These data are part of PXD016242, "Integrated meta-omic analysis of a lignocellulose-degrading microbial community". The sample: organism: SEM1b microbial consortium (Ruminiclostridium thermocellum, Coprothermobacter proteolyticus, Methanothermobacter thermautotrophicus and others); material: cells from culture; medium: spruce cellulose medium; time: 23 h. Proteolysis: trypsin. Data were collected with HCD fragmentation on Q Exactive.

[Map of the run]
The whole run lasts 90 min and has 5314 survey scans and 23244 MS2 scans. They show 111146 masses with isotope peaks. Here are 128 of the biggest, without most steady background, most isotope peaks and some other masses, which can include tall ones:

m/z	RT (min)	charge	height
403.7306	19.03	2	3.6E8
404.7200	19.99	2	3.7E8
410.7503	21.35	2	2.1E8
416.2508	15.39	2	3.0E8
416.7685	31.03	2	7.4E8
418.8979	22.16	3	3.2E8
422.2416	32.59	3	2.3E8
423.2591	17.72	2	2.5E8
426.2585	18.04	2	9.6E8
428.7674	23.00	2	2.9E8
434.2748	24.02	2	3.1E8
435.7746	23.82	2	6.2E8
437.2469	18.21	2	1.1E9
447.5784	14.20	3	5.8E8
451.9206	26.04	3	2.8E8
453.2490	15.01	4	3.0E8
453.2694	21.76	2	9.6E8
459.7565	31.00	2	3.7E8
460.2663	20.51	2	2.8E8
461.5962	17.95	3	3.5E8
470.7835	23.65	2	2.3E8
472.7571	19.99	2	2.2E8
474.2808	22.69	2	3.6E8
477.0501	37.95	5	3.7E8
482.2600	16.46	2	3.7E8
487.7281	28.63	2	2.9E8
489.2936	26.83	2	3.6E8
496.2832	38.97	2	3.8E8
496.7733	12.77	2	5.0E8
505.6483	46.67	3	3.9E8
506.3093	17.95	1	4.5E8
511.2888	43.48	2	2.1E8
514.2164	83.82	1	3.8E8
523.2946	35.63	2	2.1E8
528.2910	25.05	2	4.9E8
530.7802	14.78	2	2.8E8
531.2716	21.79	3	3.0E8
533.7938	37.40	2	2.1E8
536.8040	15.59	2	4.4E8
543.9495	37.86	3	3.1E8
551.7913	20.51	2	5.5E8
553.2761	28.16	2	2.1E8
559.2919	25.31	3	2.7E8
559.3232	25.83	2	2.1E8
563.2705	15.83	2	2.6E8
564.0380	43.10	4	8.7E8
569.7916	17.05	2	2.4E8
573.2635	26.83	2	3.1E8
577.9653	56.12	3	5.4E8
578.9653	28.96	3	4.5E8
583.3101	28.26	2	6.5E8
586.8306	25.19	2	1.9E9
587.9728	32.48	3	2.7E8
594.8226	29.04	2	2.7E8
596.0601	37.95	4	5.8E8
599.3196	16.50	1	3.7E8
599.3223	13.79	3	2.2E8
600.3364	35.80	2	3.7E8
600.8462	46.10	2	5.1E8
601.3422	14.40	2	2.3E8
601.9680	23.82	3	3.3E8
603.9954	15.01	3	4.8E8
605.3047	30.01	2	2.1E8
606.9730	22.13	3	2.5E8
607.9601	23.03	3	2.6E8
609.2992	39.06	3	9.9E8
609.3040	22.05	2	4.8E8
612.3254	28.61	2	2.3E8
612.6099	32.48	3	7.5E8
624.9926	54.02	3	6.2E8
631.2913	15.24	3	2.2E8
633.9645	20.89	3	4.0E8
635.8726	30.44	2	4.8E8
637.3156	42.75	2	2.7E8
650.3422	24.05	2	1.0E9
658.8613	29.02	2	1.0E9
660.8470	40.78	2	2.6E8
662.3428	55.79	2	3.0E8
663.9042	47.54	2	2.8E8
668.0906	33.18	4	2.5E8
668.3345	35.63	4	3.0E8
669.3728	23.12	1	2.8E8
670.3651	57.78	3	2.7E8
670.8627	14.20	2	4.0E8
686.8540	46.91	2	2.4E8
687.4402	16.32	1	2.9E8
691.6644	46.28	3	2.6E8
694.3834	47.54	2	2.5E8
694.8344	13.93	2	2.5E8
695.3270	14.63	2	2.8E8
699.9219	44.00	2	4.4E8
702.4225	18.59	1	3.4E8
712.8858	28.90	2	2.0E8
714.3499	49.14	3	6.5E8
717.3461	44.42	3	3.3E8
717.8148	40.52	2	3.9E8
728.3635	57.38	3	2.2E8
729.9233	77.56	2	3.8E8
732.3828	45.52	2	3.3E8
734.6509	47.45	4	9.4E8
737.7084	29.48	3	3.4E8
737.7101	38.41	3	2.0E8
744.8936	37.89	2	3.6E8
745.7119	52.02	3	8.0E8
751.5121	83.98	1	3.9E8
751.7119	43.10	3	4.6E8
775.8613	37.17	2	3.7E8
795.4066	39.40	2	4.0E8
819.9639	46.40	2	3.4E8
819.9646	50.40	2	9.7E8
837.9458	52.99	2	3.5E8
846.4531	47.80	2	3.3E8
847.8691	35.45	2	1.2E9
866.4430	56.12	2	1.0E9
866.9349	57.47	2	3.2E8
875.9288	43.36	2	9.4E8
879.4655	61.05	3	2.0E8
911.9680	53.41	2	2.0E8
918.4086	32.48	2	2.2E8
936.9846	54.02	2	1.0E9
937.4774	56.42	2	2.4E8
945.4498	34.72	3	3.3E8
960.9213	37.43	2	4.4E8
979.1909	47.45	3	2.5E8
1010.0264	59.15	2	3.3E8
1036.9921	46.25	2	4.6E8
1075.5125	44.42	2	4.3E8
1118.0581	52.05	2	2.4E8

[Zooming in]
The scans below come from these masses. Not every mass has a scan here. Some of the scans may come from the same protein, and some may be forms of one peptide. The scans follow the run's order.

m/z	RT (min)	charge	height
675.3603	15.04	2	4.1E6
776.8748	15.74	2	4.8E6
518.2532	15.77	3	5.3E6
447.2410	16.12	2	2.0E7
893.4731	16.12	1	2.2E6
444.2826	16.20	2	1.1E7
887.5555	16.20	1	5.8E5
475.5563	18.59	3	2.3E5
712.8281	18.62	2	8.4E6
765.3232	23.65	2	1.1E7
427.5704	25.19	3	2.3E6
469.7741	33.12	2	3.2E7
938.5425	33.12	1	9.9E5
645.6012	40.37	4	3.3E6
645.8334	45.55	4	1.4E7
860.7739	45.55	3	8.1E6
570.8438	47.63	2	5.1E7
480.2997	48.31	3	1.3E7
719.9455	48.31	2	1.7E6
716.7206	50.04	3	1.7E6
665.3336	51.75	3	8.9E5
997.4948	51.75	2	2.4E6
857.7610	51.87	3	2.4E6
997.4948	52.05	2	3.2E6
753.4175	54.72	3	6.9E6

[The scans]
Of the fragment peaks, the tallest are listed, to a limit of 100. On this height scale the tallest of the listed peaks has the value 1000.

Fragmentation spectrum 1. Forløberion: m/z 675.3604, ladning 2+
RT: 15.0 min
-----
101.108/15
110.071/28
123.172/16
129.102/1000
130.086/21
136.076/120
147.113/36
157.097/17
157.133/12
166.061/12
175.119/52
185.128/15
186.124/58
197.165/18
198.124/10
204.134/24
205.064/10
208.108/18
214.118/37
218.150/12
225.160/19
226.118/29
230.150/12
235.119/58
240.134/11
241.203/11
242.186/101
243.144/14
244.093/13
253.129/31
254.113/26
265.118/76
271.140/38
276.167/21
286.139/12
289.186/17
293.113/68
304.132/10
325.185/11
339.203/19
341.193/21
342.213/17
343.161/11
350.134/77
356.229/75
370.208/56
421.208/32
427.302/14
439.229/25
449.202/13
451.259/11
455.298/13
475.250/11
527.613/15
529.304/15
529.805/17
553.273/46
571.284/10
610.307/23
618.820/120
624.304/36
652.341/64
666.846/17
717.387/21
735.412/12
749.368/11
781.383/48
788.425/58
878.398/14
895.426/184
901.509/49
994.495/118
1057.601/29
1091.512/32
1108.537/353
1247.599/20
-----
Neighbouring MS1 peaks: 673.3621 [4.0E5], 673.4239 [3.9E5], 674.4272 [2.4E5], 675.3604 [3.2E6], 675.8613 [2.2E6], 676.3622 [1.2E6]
Peptide call: YEGVIANKADAAK (very high)
Peak annotations:
y1 147.113
y2 218.150
y3 289.186
y5 475.250
y7 717.387
y8 788.425
y9 901.509
y9^2 451.259
y11 1057.601
y11^2 529.304
b2 293.113
b3 350.134
b4 449.202
y1-18 129.102
y1-17 130.086
a2 265.118
a4 421.208
precursor-17^2 666.846
imm. K 101.108
imm. Y 136.076
y11^2 13C 529.805

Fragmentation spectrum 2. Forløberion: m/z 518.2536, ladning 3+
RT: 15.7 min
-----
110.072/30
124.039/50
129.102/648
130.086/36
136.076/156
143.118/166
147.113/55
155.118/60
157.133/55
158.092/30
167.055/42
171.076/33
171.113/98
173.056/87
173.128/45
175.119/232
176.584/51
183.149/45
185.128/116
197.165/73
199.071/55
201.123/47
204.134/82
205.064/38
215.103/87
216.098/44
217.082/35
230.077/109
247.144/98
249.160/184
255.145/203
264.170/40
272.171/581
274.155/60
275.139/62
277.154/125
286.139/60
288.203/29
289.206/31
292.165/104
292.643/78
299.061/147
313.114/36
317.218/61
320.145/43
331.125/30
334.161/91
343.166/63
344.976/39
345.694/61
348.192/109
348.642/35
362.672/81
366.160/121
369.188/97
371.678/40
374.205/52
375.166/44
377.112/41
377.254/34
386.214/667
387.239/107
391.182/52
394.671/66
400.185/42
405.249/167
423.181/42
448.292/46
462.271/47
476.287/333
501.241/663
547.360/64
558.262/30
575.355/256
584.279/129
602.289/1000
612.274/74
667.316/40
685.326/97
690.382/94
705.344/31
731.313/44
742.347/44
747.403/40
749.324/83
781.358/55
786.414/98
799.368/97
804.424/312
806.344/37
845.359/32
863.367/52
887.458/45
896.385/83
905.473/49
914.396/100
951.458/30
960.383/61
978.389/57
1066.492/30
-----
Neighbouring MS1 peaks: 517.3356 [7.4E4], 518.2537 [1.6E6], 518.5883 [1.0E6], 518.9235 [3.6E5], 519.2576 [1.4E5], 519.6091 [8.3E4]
Peptide call: KYIAVDGGM(+15.99)TDNPR (very high)
Peak annotations:
y1 175.119
y2 272.171
y3 386.214
y4 501.241
y5 602.289
y6 749.324
y6^2 375.166
y7 806.344
y8 863.367
y9 978.389
b2 292.165
b3 405.249
b4 476.287
b5 575.355
b6 690.382
b6^2 345.694
b7 747.403
b7^2 374.205
b8 804.424
b9 951.458
y1-17 158.092
y2-17 255.145
y3-17 369.188
y5-18^2 292.643
y6-64 685.326
y6-18 731.313
y6-64^2 343.166
y6-18^2 366.160
y7-64 742.347
y7-18^2 394.671
y8-64 799.368
y8-18 845.359
y8-18^2 423.181
y9-64 914.396
y9-18 960.383
b2-18 274.155
b2-17 275.139
b3-18 387.239
b8-18 786.414
b9-64 887.458
a2 264.170
a3 377.254
a4 448.292
a5 547.360
int(AV-28) 143.118
int(IA-28) 157.133
int(AV) 171.113
int(DG) 173.056
int(IA) 185.128
int(TD-18) 199.071
int(GM(+15.99)) 205.064
int(VD) 215.103
int(TD) 217.082
int(DN) 230.077
int(YI-28) 249.160
int(YI) 277.154
int(AVD) 286.139
int(TDN-18) 313.114
int(TDN) 331.125
int(YIA) 348.192
int(DGGM(+15.99)) 377.112
imm. Y 136.076

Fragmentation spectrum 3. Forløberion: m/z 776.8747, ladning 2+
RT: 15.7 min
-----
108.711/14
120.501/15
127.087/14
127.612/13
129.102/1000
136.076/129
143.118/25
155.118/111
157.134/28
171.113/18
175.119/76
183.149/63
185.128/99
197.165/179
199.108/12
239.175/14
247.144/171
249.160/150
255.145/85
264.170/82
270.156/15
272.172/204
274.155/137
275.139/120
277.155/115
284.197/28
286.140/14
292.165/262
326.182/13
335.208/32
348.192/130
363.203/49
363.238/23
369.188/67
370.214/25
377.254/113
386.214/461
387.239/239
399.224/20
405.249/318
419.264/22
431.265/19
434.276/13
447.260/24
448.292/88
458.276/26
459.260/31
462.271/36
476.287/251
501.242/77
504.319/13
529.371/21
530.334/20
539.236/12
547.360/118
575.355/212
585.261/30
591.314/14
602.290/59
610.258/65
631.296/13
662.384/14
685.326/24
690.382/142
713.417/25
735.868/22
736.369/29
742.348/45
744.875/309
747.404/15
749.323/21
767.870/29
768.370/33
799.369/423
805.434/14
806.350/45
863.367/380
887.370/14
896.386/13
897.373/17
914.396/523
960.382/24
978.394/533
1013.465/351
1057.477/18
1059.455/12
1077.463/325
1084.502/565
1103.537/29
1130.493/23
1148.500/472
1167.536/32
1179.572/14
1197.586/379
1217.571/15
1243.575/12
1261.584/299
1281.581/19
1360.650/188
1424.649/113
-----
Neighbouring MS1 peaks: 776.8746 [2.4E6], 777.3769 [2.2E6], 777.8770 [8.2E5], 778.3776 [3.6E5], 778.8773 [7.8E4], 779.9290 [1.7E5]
The same neutral mass as scan 2, at another charge and at about the same time. The peaks in common include scan 2's y2, y3, y4, y5, y6, y7, y8 and y9.
Peptide call: KYIAVDGGM(+15.99)TDNPR (very high)
Peak annotations:
y1 175.119
y2 272.172
y3 386.214
y4 501.242
y5 602.290
y6 749.323
y7 806.350
y8 863.367
y9 978.394
y10 1077.463
y10^2 539.236
y11 1148.500
y12 1261.584
y12^2 631.296
y13 1424.649
b2 292.165
b3 405.249
b4 476.287
b5 575.355
b6 690.382
b7 747.404
b11 1167.536
b12 1281.581
y2-17 255.145
y3-17 369.188
y5-17 585.261
y6-64 685.326
y7-64 742.348
y8-64 799.369
y9-64 914.396
y9-18 960.382
y10-64 1013.465
y10-18 1059.455
y11-64 1084.502
y11-18 1130.493
y12-64 1197.586
y12-18 1243.575
y13-64 1360.650
b2-18 274.155
b2-17 275.139
b3-18 387.239
b4-18 458.276
b4-17 459.260
b11-64 1103.537
a2 264.170
a3 377.254
a4 448.292
a5 547.360
a6 662.384
precursor-64^2 744.875
precursor-18^2 767.870
int(AV-28) 143.118
int(IA-28) 157.134
int(AV) 171.113
int(IA) 185.128
int(YI-28) 249.160
int(YI) 277.155
int(IAV) 284.197
int(AVD) 286.140
int(YIA) 348.192
int(IAVD) 399.224
int(YIAV) 447.260
imm. Y 136.076
precursor-18^2 13C 768.370

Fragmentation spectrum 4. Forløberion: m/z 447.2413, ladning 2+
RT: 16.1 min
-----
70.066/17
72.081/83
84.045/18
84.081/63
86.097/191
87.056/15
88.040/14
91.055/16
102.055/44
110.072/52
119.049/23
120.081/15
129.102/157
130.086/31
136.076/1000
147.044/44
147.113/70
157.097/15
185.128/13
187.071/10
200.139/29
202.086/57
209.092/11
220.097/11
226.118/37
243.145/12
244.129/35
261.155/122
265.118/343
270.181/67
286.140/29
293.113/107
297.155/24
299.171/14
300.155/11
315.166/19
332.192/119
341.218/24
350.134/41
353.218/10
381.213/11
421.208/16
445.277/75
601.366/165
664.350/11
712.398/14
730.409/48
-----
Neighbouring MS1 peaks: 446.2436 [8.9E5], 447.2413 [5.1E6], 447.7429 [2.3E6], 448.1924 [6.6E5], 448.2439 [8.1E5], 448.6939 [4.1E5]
Against scan 1, the neutral mass is about 456.24 Da lighter. Shared peaks include scan 1's b2, b3 and y1. Moved by the same mass: scan 1's y7 to 261.155 (y2 here), y8 to 332.192 (y3 here), y9 to 445.277 (y4 here), y11 to 601.366 (y6 here).
Peptide call: YEGVIANK (very high)
Peak annotations:
y1 147.113
y2 261.155
y3 332.192
y4 445.277
y6 601.366
y7 730.409
b2 293.113
b3 350.134
y1-18 129.102
y1-17 130.086
y2-18 243.145
y2-17 244.129
y3-17 315.166
y7-18 712.398
a2 265.118
int(GV) 157.097
int(IA) 185.128
int(EG) 187.071
int(GVI) 270.181
int(EGV) 286.140
int(IAN) 299.171
int(GVIA) 341.218
imm. V 72.081
imm. E-18 84.045
imm. K-17 84.081
imm. L/I 86.097
imm. N 87.056
imm. E 102.055
imm. Y 136.076

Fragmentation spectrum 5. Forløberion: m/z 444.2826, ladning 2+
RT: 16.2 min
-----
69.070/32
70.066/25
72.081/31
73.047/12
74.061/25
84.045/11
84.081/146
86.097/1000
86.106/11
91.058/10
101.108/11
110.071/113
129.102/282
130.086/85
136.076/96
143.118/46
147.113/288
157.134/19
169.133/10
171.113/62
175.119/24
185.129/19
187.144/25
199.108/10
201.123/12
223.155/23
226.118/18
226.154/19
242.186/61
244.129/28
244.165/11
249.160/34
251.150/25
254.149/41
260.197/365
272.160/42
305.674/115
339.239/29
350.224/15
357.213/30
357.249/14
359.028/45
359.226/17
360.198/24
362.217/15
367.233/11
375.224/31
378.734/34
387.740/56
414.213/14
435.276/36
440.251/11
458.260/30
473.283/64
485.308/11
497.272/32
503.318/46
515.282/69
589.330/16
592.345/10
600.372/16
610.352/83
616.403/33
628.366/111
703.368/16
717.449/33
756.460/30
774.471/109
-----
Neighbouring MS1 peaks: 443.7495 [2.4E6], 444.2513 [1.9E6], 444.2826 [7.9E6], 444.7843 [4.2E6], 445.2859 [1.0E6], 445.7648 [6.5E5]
Peptide call: IGTIKDIK (very high)
Peak annotations:
y1 147.113
y2 260.197
y3 375.224
y4 503.318
y5 616.403
y6 717.449
y6^2 359.226
y7 774.471
y7^2 387.740
b2 171.113
b3 272.160
b6 628.366
y1-18 129.102
y1-17 130.086
y2-18 242.186
y3-18 357.213
y4-18 485.308
y6-18^2 350.224
y7-18 756.460
y7-18^2 378.734
b3-18 254.149
b4-18 367.233
b6-18 610.352
a2 143.118
a3 244.165
a6 600.372
precursor-18^2 435.276
int(KD) 244.129
int(TIKD) 458.260
imm. T 74.061
imm. K-17 84.081
imm. L/I 86.097
imm. K 101.108

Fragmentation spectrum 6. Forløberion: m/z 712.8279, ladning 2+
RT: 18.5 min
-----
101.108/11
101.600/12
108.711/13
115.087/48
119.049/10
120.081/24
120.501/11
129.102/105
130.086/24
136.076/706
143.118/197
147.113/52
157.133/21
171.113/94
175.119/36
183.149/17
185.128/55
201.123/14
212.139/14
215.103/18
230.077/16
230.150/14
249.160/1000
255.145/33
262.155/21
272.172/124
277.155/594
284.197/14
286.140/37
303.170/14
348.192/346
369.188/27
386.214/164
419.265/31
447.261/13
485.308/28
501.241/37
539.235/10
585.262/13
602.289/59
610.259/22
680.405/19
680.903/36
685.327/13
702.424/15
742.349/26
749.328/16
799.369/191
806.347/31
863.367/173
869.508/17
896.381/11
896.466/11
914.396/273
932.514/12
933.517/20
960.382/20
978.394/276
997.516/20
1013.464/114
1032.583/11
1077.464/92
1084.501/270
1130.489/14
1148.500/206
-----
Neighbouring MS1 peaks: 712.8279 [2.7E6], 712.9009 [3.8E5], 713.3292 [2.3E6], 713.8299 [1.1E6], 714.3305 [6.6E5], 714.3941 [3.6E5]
Compared with scan 3, this peptide measures about 128.09 Da lighter. Shared peaks include scan 3's y5, y6, y7, y8, y9, y10, y10^2 and y11. Moved by the same mass: that scan's b3 to 277.155 (b2 here), b4 to 348.192 (b3 here), b5 to 447.261 (b4 here).
Peptide call: YIAVDGGM(+15.99)TDNPR (very high)
Peak annotations:
y1 175.119
y2 272.172
y3 386.214
y4 501.241
y5 602.289
y6 749.328
y7 806.347
y8 863.367
y9 978.394
y10 1077.464
y10^2 539.235
y11 1148.500
b2 277.155
b3 348.192
b4 447.261
y2-17 255.145
y3-17 369.188
y5-17 585.262
y6-64 685.327
y7-64 742.349
y8-64 799.369
y9-64 914.396
y9-18 960.382
y10-64 1013.464
y11-64 1084.501
y11-18 1130.489
a2 249.160
a4 419.265
int(AV-28) 143.118
int(IA-28) 157.133
int(AV) 171.113
int(IA) 185.128
int(VD) 215.103
int(DN) 230.077
int(IAV) 284.197
int(AVD) 286.140
imm. Y 136.076

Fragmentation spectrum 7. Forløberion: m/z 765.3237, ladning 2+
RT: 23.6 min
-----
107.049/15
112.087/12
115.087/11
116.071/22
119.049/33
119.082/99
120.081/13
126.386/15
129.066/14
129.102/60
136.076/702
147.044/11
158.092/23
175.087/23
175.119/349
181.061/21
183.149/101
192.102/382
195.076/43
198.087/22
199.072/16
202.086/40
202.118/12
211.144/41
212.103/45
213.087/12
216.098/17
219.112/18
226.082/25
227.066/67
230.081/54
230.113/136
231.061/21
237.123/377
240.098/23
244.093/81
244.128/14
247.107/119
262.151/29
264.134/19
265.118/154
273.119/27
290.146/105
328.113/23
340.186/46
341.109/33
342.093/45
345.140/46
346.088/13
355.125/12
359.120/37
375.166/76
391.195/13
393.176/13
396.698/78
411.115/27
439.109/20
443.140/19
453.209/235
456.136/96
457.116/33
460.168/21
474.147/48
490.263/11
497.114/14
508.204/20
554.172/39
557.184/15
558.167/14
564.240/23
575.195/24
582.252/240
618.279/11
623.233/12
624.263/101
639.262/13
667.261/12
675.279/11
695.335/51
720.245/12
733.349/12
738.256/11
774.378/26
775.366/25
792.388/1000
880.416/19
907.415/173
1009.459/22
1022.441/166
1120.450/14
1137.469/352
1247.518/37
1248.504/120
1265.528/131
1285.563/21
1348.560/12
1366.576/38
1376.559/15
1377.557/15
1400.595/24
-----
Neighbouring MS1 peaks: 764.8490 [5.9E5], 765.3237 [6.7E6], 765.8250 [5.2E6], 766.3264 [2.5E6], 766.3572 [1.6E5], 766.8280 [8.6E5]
Peptide call: YTQDDDPIEYDR (very high)
Peak annotations:
y1 175.119
y2 290.146
y3 453.209
y4 582.252
y5 695.335
y6 792.388
y6^2 396.698
y7 907.415
y8 1022.441
y9 1137.469
y10 1265.528
y11 1366.576
b2 265.118
b3 393.176
b4 508.204
b5 623.233
b6 738.256
y1-17 158.092
y2-17 273.119
y4-18 564.240
y6-18 774.378
y6-17 775.366
y9-17 1120.450
y10-18 1247.518
y10-17 1248.504
y10-18^2 624.263
y11-18 1348.560
y11-17^2 675.279
b2-18 247.107
b3-18 375.166
b6-18 720.245
a2 237.123
int(PI-28) 183.149
int(TQ-28) 202.118
int(PI) 211.144
int(TQ-18) 212.103
int(DP) 213.087
int(QD-28) 216.098
int(TQ) 230.113
int(DD) 231.061
int(QD) 244.093
int(DDP) 328.113
int(PIE) 340.186
int(TQD) 345.140
int(DDD) 346.088
int(QDD) 359.120
int(DDDP) 443.140
int(TQDD) 460.168
int(QDDD) 474.147
int(PIEYD) 618.279
imm. R-17 112.087
imm. Y 136.076

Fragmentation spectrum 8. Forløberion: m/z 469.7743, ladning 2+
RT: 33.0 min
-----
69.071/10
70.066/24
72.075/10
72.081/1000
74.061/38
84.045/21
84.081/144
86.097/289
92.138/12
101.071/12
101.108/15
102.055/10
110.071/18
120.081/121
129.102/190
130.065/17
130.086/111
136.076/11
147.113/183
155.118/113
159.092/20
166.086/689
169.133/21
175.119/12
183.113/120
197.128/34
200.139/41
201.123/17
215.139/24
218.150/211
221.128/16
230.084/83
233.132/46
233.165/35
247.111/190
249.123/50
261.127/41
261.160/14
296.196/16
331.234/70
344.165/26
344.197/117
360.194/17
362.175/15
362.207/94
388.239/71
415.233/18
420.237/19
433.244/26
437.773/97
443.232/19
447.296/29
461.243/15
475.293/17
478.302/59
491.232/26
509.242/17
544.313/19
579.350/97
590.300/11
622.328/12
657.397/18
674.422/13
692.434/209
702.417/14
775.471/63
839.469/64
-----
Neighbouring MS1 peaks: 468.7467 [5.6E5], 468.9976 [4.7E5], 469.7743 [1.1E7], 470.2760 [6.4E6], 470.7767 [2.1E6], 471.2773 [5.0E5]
Peptide call: VM(+15.99)LTFIAK (very high)
Peak annotations:
y1 147.113
y2 218.150
y3 331.234
y4 478.302
y5 579.350
y6 692.434
y7 839.469
y7^2 420.237
b2 247.111
b3 360.194
b4 461.243
y1-18 129.102
y1-17 130.086
y2-18 200.139
y2-17 201.123
y6-18 674.422
y7-64 775.471
y7-64^2 388.239
b2-64 183.113
b3-64 296.196
b4-18 443.232
b5-64 544.313
b5-18 590.300
b6-64 657.397
a4 433.244
precursor-64^2 437.773
int(LT-18) 197.128
int(LT) 215.139
int(TF-28) 221.128
int(M(+15.99)L-28) 233.132
int(FI-28) 233.165
int(TF) 249.123
int(M(+15.99)L) 261.127
int(FI) 261.160
int(M(+15.99)LT-18) 344.165
int(LTF-18) 344.197
int(M(+15.99)LT) 362.175
int(LTF) 362.207
int(LTFI) 475.293
int(M(+15.99)LTF) 509.242
imm. V 72.081
imm. T 74.061
imm. K-17 84.081
imm. L/I 86.097
imm. K 101.108
imm. F 120.081

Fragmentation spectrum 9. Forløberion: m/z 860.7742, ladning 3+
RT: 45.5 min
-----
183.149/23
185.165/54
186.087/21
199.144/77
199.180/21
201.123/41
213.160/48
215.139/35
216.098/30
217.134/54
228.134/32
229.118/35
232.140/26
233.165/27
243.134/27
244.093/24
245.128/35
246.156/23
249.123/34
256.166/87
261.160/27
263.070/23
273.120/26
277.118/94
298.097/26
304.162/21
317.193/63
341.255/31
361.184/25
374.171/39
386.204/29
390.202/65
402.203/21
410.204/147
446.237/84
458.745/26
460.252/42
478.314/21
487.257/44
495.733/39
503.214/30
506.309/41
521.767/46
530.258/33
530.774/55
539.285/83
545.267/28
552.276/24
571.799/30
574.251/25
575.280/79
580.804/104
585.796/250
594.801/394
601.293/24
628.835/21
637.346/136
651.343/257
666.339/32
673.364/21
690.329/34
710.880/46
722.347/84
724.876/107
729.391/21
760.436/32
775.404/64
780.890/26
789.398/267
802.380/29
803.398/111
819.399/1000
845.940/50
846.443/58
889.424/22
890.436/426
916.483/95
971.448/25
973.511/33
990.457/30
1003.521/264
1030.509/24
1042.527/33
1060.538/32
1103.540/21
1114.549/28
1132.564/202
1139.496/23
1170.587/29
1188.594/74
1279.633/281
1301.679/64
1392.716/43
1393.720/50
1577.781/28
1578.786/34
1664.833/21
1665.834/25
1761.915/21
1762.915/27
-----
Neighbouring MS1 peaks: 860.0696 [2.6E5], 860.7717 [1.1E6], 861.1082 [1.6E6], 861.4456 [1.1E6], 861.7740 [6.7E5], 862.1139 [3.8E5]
Peptide call: VVGLHC(+57.02)HIGSQIFELAPFEEAAR (very high)
Peak annotations:
y2 246.156
y3 317.193
y4 446.237
y5 575.280
y6 722.347
y7 819.399
y7^2 410.204
y8 890.436
y9 1003.521
y10 1132.564
y11 1279.633
y12 1392.716
y15 1664.833
b2 199.144
b3 256.166
b5 506.309
b6 666.339
b7 803.398
b7^2 402.203
b8 916.483
b8^2 458.745
b9 973.511
b9^2 487.257
b10 1060.538
b10^2 530.774
b11 1188.594
b11^2 594.801
b12 1301.679
b12^2 651.343
b13^2 724.876
b14 1577.781
b14^2 789.398
b15^2 845.940
b16 1761.915
y7-17 802.380
y10-18 1114.549
b10-18 1042.527
b10-18^2 521.767
b11-18 1170.587
b11-18^2 585.796
b14-17^2 780.890
a5 478.314
a7 775.404
int(EL-28) 215.139
int(SQ) 216.098
int(PF-28) 217.134
int(IF-28) 233.165
int(EL) 243.134
int(PF) 245.128
int(FE-28) 249.123
int(IF) 261.160
int(GSQ) 273.120
int(FE) 277.118
int(HC(+57.02)) 298.097
int(PFE) 374.171
int(IGSQ) 386.204
int(IFE) 390.202
int(PFEE) 503.214
int(PFEEA) 574.251
b15^2 13C 846.443
y12 13C 1393.720
b14 13C 1578.786
y15 13C 1665.834
b16 13C 1762.915

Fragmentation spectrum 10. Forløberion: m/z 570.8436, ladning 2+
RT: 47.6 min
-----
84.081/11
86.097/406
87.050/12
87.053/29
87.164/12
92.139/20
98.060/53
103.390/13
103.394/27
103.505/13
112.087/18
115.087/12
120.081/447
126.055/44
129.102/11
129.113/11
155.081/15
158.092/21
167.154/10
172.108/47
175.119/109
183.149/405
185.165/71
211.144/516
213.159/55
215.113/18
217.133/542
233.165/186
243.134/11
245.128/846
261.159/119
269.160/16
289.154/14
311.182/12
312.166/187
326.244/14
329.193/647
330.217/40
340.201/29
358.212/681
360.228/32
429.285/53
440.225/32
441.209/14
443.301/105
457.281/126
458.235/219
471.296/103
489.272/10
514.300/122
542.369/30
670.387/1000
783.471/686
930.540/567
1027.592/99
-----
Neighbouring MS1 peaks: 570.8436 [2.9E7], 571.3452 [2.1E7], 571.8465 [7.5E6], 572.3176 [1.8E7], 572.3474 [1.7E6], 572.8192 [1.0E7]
Peptide call: LPFIVIEPGR (very high)
Peak annotations:
y1 175.119
y3 329.193
y4 458.235
y6 670.387
y7 783.471
y8 930.540
y9 1027.592
y9^2 514.300
b2 211.144
b3 358.212
b4 471.296
y1-17 158.092
y2-17 215.113
y3-18 311.182
y3-17 312.166
y4-18 440.225
y4-17 441.209
b3-18 340.201
a2 183.149
a3 330.217
a4 443.301
int(PG) 155.081
int(IV-28) 185.165
int(IV) 213.159
int(PF-28) 217.133
int(FI-28) 233.165
int(IE) 243.134
int(PF) 245.128
int(FI) 261.159
int(IVI) 326.244
int(FIV) 360.228
int(PFIV) 457.281
imm. L/I 86.097
imm. R-17 112.087
imm. F 120.081
imm. R 129.113

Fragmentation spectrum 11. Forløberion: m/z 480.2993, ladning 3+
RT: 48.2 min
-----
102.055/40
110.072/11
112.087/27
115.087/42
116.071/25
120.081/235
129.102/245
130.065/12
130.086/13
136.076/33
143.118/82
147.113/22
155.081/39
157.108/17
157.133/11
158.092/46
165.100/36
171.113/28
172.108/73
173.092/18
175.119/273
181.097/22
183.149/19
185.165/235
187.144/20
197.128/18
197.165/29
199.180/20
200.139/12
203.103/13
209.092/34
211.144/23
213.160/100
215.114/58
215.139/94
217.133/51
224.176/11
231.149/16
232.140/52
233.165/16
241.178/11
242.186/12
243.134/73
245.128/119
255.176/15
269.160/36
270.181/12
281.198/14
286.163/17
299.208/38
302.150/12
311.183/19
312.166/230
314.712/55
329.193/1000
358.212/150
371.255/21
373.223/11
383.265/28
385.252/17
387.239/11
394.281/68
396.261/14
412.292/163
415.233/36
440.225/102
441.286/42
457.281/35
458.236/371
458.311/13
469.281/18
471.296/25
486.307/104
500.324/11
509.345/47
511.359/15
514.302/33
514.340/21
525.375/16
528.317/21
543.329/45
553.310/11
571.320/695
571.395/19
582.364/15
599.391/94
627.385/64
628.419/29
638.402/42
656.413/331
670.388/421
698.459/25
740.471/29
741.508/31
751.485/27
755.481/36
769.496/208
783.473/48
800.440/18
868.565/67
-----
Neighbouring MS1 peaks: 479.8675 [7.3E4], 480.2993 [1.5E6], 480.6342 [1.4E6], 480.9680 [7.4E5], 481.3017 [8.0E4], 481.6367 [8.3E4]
Against scan 10, the neutral mass is about 298.20 Da heavier. Recurring here: that scan's y1, y3, y4, y6, y7 and y9^2. Shifted by that mass: that scan's b2 to 509.345 (b5 here), b3 to 656.413 (b6 here), b4 to 769.496 (b7 here).
Peptide call: GIKLPFIVIEPGR (very high)
Peak annotations:
y1 175.119
y2 232.140
y3 329.193
y3^2 165.100
y4 458.236
y5 571.320
y5^2 286.163
y6 670.388
y7 783.473
y9^2 514.302
b2 171.113
b3 299.208
b4 412.292
b5 509.345
b5^2 255.176
b6 656.413
b7 769.496
b7^2 385.252
b8 868.565
y1-18 157.108
y1-17 158.092
y2-17 215.114
y3-18 311.183
y3-17 312.166
y4-18 440.225
y5-18 553.310
b3-18 281.198
b4-18 394.281
b6-18 638.402
b7-18 751.485
a2 143.118
a6 628.419
int(PG) 155.081
int(LP-28) 183.149
int(IV-28) 185.165
int(LP) 211.144
int(IV) 213.160
int(IE-28) 215.139
int(PF-28) 217.133
int(IK) 242.186
int(IE) 243.134
int(PF) 245.128
int(LPF) 358.212
int(PFIV) 457.281
int(LPFI) 471.296
int(KLPF) 486.307
imm. E 102.055
imm. R-17 112.087
imm. F 120.081

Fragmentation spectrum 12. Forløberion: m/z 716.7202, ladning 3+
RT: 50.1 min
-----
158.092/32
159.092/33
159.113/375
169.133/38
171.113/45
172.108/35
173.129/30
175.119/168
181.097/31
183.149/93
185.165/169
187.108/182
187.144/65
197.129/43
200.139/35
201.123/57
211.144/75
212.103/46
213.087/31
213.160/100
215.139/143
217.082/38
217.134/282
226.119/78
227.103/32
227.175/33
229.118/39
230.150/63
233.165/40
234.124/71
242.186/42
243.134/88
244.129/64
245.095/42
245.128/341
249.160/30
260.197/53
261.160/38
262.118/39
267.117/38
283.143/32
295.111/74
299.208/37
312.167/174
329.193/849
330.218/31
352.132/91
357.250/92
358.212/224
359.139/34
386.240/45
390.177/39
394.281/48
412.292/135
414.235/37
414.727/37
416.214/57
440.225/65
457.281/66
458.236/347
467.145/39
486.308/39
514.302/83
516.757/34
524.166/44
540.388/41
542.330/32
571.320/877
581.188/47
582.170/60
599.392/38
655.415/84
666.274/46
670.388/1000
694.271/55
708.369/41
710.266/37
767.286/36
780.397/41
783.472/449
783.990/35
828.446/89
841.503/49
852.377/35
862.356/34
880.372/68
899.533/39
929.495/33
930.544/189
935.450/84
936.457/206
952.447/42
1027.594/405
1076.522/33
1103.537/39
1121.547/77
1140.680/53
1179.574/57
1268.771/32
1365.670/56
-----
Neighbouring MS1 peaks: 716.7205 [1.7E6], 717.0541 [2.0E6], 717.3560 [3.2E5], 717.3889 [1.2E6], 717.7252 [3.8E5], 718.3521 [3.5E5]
Compared with scan 11, this peptide measures about 709.26 Da heavier. The peaks in common include scan 11's y1, y3, y4, y5, y6, y7 and y9^2. Shifted by that mass: scan 11's b2 to 880.372 (b8 here), b4 to 1121.547 (b10 here), b6 to 1365.670 (b12 here).
Peptide call: SVC(+47.98)EDKGIKLPFIVIEPGR (high)
Peak annotations:
y1 175.119
y3 329.193
y4 458.236
y5 571.320
y6 670.388
y7 783.472
y8 930.544
y9 1027.594
y9^2 514.302
y10 1140.680
y11 1268.771
y14^2 783.990
y15^2 841.503
b2 187.108
b4 467.145
b5 582.170
b6 710.266
b7 767.286
b8 880.372
b10 1121.547
b12 1365.670
y1-17 158.092
y3-17 312.167
y4-18 440.225
b8-18 862.356
b10-18 1103.537
a2 159.113
a8 852.377
int(GI) 171.113
int(LP-28) 183.149
int(IV-28) 185.165
int(LP) 211.144
int(IV) 213.160
int(IE-28) 215.139
int(PF-28) 217.134
int(EP) 227.103
int(FI-28) 233.165
int(IK) 242.186
int(IE) 243.134
int(DK) 244.129
int(PF) 245.128
int(FI) 261.160
int(KGI) 299.208
int(LPF) 358.212
int(GIKL) 412.292
int(DKGI) 414.235
int(PFIV) 457.281
int(KLPF) 486.308
int(C(+47.98)EDK) 524.166

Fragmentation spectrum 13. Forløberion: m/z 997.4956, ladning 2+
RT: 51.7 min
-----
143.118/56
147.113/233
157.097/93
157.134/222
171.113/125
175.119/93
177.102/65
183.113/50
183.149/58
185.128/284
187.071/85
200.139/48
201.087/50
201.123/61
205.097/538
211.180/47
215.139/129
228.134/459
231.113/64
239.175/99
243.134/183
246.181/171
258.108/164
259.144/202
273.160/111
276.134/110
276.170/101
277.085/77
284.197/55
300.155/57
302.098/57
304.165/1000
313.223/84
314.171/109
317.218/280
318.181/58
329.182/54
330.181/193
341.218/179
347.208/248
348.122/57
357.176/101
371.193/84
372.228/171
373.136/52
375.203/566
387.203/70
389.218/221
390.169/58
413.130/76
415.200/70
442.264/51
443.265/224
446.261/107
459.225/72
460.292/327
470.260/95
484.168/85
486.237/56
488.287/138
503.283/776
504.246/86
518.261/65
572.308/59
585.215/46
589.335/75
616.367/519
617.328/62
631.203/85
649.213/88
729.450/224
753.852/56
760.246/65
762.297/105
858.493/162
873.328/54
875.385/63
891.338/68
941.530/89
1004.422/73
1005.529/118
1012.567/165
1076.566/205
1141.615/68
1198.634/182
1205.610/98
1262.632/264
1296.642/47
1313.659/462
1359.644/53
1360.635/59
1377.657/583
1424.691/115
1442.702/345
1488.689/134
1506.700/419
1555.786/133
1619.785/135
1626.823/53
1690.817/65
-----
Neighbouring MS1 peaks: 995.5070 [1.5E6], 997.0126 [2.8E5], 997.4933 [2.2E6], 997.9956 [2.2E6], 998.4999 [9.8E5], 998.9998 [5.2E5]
Peptide call: FGVALEN(+0.98)GEAM(+15.99)EIIGEAVK (very high)
Peak annotations:
y1 147.113
y2 246.181
y3 317.218
y4 446.261
y5 503.283
y6 616.367
y7 729.450
y8 858.493
y9 1005.529
y10 1076.566
y11 1205.610
y12 1262.632
y13 1377.657
y14 1506.700
y14^2 753.852
y15 1619.785
y16 1690.817
b2 205.097
b3 304.165
b4 375.203
b5 488.287
b6 617.328
y9-64 941.530
y10-64 1012.567
y11-64 1141.615
y12-64 1198.634
y13-64 1313.659
y13-18 1359.644
y14-64 1442.702
y14-18 1488.689
y15-64 1555.786
y16-64 1626.823
a2 177.102
a3 276.170
a4 347.208
a5 460.292
a6 589.335
int(VA-28) 143.118
int(GV) 157.097
int(AL-28) 157.134
int(VA) 171.113
int(AL) 185.128
int(GE) 187.071
int(EA) 201.087
int(LE-28) 215.139
int(GVA) 228.134
int(LE) 243.134
int(GEA) 258.108
int(M(+15.99)E) 277.085
int(VAL) 284.197
int(IGE) 300.155
int(EN(+0.98)G) 302.098
int(ALE) 314.171
int(GVAL) 341.218
int(EAM(+15.99)) 348.122
int(GEAV) 357.176
int(IGEA) 371.193
int(N(+0.98)GEA) 373.136
int(M(+15.99)EI) 390.169

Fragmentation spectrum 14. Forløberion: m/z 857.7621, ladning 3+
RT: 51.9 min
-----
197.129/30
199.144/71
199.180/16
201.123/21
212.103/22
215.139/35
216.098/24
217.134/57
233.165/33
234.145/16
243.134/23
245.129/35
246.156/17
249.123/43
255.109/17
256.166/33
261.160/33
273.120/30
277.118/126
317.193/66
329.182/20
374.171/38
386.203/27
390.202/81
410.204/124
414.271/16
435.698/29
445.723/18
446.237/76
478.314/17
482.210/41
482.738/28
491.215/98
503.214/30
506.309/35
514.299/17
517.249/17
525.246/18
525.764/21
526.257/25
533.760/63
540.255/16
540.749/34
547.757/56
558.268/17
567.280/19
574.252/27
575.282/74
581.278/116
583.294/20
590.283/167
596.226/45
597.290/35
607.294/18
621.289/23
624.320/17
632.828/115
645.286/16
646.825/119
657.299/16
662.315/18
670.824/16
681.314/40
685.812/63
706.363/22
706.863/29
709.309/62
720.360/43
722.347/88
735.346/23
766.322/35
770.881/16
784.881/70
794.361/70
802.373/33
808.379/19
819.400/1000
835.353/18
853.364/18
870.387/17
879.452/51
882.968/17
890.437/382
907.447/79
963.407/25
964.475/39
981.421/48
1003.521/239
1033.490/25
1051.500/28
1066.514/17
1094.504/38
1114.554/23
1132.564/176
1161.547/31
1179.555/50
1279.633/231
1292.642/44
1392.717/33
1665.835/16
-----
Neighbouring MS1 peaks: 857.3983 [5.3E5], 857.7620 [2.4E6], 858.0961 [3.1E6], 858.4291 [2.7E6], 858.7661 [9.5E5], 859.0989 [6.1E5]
Against scan 9, the neutral mass is about 9.04 Da lighter. Shared peaks include scan 9's y6, y7, y7^2, y8, y9, y10, y11 and y12. Shifted by that mass, divided by the ion's charge: that scan's b6 to 657.299, b7 to 794.361, b8 to 907.447, b9 to 964.475, b9^2 to 482.738.
Peptide call: VVGLHC(+47.98)HIGSQIFELAPFEEAAR (high)
Peak annotations:
y2 246.156
y3 317.193
y4 446.237
y5 575.282
y6 722.347
y7 819.400
y7^2 410.204
y8 890.437
y8^2 445.723
y9 1003.521
y10 1132.564
y11 1279.633
y12 1392.717
y18^2 1033.490
b2 199.144
b3 256.166
b5 506.309
b6 657.299
b7 794.361
b8 907.447
b9 964.475
b9^2 482.738
b10 1051.500
b10^2 526.257
b11 1179.555
b11^2 590.283
b12 1292.642
b12^2 646.825
b13^2 720.360
b14^2 784.881
y7-17 802.373
y10-18 1114.554
y10-17^2 558.268
b10-18^2 517.249
b11-18 1161.547
b11-18^2 581.278
a5 478.314
a8 879.452
int(EL-28) 215.139
int(SQ) 216.098
int(PF-28) 217.134
int(IF-28) 233.165
int(EL) 243.134
int(PF) 245.129
int(FE-28) 249.123
int(GSQ-18) 255.109
int(IF) 261.160
int(GSQ) 273.120
int(FE) 277.118
int(SQI) 329.182
int(PFE) 374.171
int(IGSQ) 386.203
int(IFE) 390.202
int(PFEE) 503.214
int(PFEEA) 574.252
int(PFEEAA) 645.286

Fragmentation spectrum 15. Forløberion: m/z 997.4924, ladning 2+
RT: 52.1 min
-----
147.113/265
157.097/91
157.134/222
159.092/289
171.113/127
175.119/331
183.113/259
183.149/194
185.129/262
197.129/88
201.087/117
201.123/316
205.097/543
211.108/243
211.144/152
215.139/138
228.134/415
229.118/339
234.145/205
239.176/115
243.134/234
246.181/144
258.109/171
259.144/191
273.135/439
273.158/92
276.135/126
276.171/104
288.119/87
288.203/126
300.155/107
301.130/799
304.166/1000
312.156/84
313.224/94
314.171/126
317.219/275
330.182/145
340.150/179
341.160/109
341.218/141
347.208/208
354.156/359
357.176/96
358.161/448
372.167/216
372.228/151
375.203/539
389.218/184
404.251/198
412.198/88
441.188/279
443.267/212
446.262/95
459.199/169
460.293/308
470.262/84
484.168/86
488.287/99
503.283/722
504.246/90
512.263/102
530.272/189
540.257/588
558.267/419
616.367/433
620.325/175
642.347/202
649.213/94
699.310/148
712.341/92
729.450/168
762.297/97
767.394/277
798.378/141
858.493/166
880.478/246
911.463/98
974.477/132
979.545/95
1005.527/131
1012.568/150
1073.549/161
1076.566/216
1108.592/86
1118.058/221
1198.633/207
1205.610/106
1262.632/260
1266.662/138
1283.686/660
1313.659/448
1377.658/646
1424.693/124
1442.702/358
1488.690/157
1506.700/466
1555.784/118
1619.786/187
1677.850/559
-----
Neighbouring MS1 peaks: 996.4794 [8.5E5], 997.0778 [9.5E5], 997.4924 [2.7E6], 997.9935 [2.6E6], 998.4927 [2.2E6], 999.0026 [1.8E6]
The same precursor as scan 13 and at about the same time. The peaks in common include scan 13's y8, y9, y10, y11, y12, y13, y14 and y15.
Peptide call: FGVALEN(+0.98)GEAM(+15.99)EIIGEAVK (very high)
Peak annotations:
y1 147.113
y2 246.181
y3 317.219
y4 446.262
y5 503.283
y6 616.367
y7 729.450
y8 858.493
y9 1005.527
y10 1076.566
y11 1205.610
y12 1262.632
y13 1377.658
y14 1506.700
y15 1619.786
b2 205.097
b3 304.166
b4 375.203
b5 488.287
y10-64 1012.568
y10-17^2 530.272
y12-64 1198.633
y13-64 1313.659
y14-64 1442.702
y14-18 1488.690
y15-64 1555.784
a3 276.171
a4 347.208
a5 460.293
int(GVA) 228.134
int(GEA) 258.109
int(IGE) 300.155
int(ALE) 314.171
int(LEN(+0.98)-18) 340.150
int(GVAL) 341.218
int(GEAV) 357.176
int(LEN(+0.98)) 358.161

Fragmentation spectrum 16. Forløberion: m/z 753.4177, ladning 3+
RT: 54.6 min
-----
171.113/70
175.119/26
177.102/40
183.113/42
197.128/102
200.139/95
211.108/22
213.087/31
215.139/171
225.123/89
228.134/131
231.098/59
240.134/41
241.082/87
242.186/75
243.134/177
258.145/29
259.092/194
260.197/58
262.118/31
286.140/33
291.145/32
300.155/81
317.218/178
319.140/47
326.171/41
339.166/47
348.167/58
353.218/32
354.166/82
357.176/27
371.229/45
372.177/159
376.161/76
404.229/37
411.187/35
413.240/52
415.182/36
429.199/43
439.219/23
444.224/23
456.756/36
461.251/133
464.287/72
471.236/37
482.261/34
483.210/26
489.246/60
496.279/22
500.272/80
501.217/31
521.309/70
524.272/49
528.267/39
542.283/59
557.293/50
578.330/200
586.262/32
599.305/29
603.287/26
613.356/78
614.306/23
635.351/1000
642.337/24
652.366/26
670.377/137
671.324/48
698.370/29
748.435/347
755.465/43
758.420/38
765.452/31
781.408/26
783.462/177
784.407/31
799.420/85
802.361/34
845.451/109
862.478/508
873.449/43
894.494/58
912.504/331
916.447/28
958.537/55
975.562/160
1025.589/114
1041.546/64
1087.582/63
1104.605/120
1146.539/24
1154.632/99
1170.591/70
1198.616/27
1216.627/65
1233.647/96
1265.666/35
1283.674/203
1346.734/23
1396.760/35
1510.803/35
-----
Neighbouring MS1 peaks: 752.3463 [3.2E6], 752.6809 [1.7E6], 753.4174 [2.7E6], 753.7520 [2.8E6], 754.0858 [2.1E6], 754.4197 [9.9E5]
Peptide call: IKEELGIEIEELNLGGGFGIK (very high)
Peak annotations:
y2 260.197
y3 317.218
y4 464.287
y5 521.309
y6 578.330
y7 635.351
y8 748.435
y9 862.478
y10 975.562
y11 1104.605
y12 1233.647
y13 1346.734
b2 242.186
b3 371.229
b4 500.272
b5 613.356
b6 670.377
b7 783.462
b8 912.504
b8^2 456.756
b9 1025.589
b10 1154.632
b11 1283.674
b11^2 642.337
b12 1396.760
b13 1510.803
y9-17 845.451
y10-17 958.537
y11-17 1087.582
y12-17 1216.627
b3-18 353.218
b4-18 482.261
b6-18 652.366
b7-18 765.452
b8-18 894.494
b11-18 1265.666
a7 755.465
int(LG) 171.113
int(LN-28) 200.139
int(EL-28) 215.139
int(EL-18) 225.123
int(LN) 228.134
int(EE-28) 231.098
int(KE-18) 240.134
int(EE-18) 241.082
int(EL) 243.134
int(KE) 258.145
int(EE) 259.092
int(GGF) 262.118
int(ELG) 300.155
int(GGGF) 319.140
int(ELN-18) 339.166
int(EEL-18) 354.166
int(ELN) 357.176
int(EEL) 372.177
int(ELGI) 413.240
int(EELG) 429.199
int(EIEE) 501.217

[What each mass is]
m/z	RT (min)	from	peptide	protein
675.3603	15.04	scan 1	YEGVIANKADAAK	lysA
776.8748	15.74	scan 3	KYIAVDGGM(+15.99)TDNPR	lysA
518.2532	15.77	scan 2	KYIAVDGGM(+15.99)TDNPR	lysA
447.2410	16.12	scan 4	YEGVIANK	lysA
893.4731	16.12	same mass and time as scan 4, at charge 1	YEGVIANK	lysA
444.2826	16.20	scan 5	IGTIKDIK	lysA
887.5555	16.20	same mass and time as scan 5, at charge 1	IGTIKDIK	lysA
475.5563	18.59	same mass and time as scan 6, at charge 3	YIAVDGGM(+15.99)TDNPR	lysA
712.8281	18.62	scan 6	YIAVDGGM(+15.99)TDNPR	lysA
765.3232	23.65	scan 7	YTQDDDPIEYDR	lysA
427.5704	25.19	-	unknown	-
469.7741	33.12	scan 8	VM(+15.99)LTFIAK	lysA
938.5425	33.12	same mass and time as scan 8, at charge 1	VM(+15.99)LTFIAK	lysA
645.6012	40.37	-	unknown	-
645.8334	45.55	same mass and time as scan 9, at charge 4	VVGLHC(+57.02)HIGSQIFELAPFEEAAR	lysA
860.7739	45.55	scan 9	VVGLHC(+57.02)HIGSQIFELAPFEEAAR	lysA
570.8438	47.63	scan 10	LPFIVIEPGR	lysA
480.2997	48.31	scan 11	GIKLPFIVIEPGR	lysA
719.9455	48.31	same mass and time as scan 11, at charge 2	GIKLPFIVIEPGR	lysA
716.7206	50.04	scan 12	SVC(+47.98)EDKGIKLPFIVIEPGR	lysA
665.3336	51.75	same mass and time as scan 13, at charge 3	FGVALEN(+0.98)GEAM(+15.99)EIIGEAVK	lysA
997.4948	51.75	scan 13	FGVALEN(+0.98)GEAM(+15.99)EIIGEAVK	lysA
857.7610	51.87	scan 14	VVGLHC(+47.98)HIGSQIFELAPFEEAAR	lysA
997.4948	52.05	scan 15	FGVALEN(+0.98)GEAM(+15.99)EIIGEAVK	lysA
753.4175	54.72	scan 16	IKEELGIEIEELNLGGGFGIK	lysA

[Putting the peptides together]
- Scans 1, 2, 3, 4, 5, 6, 7, 8, 9, 10, 11, 12, 13, 14, 15 and 16: 13 peptides of Diaminopimelate decarboxylase (lysA, A3DD89, Acetivibrio thermocellus). These scans cover residues 178-196, 202-265, 276-294, 307-314, 318-331 and 339-351 of its 437 residues.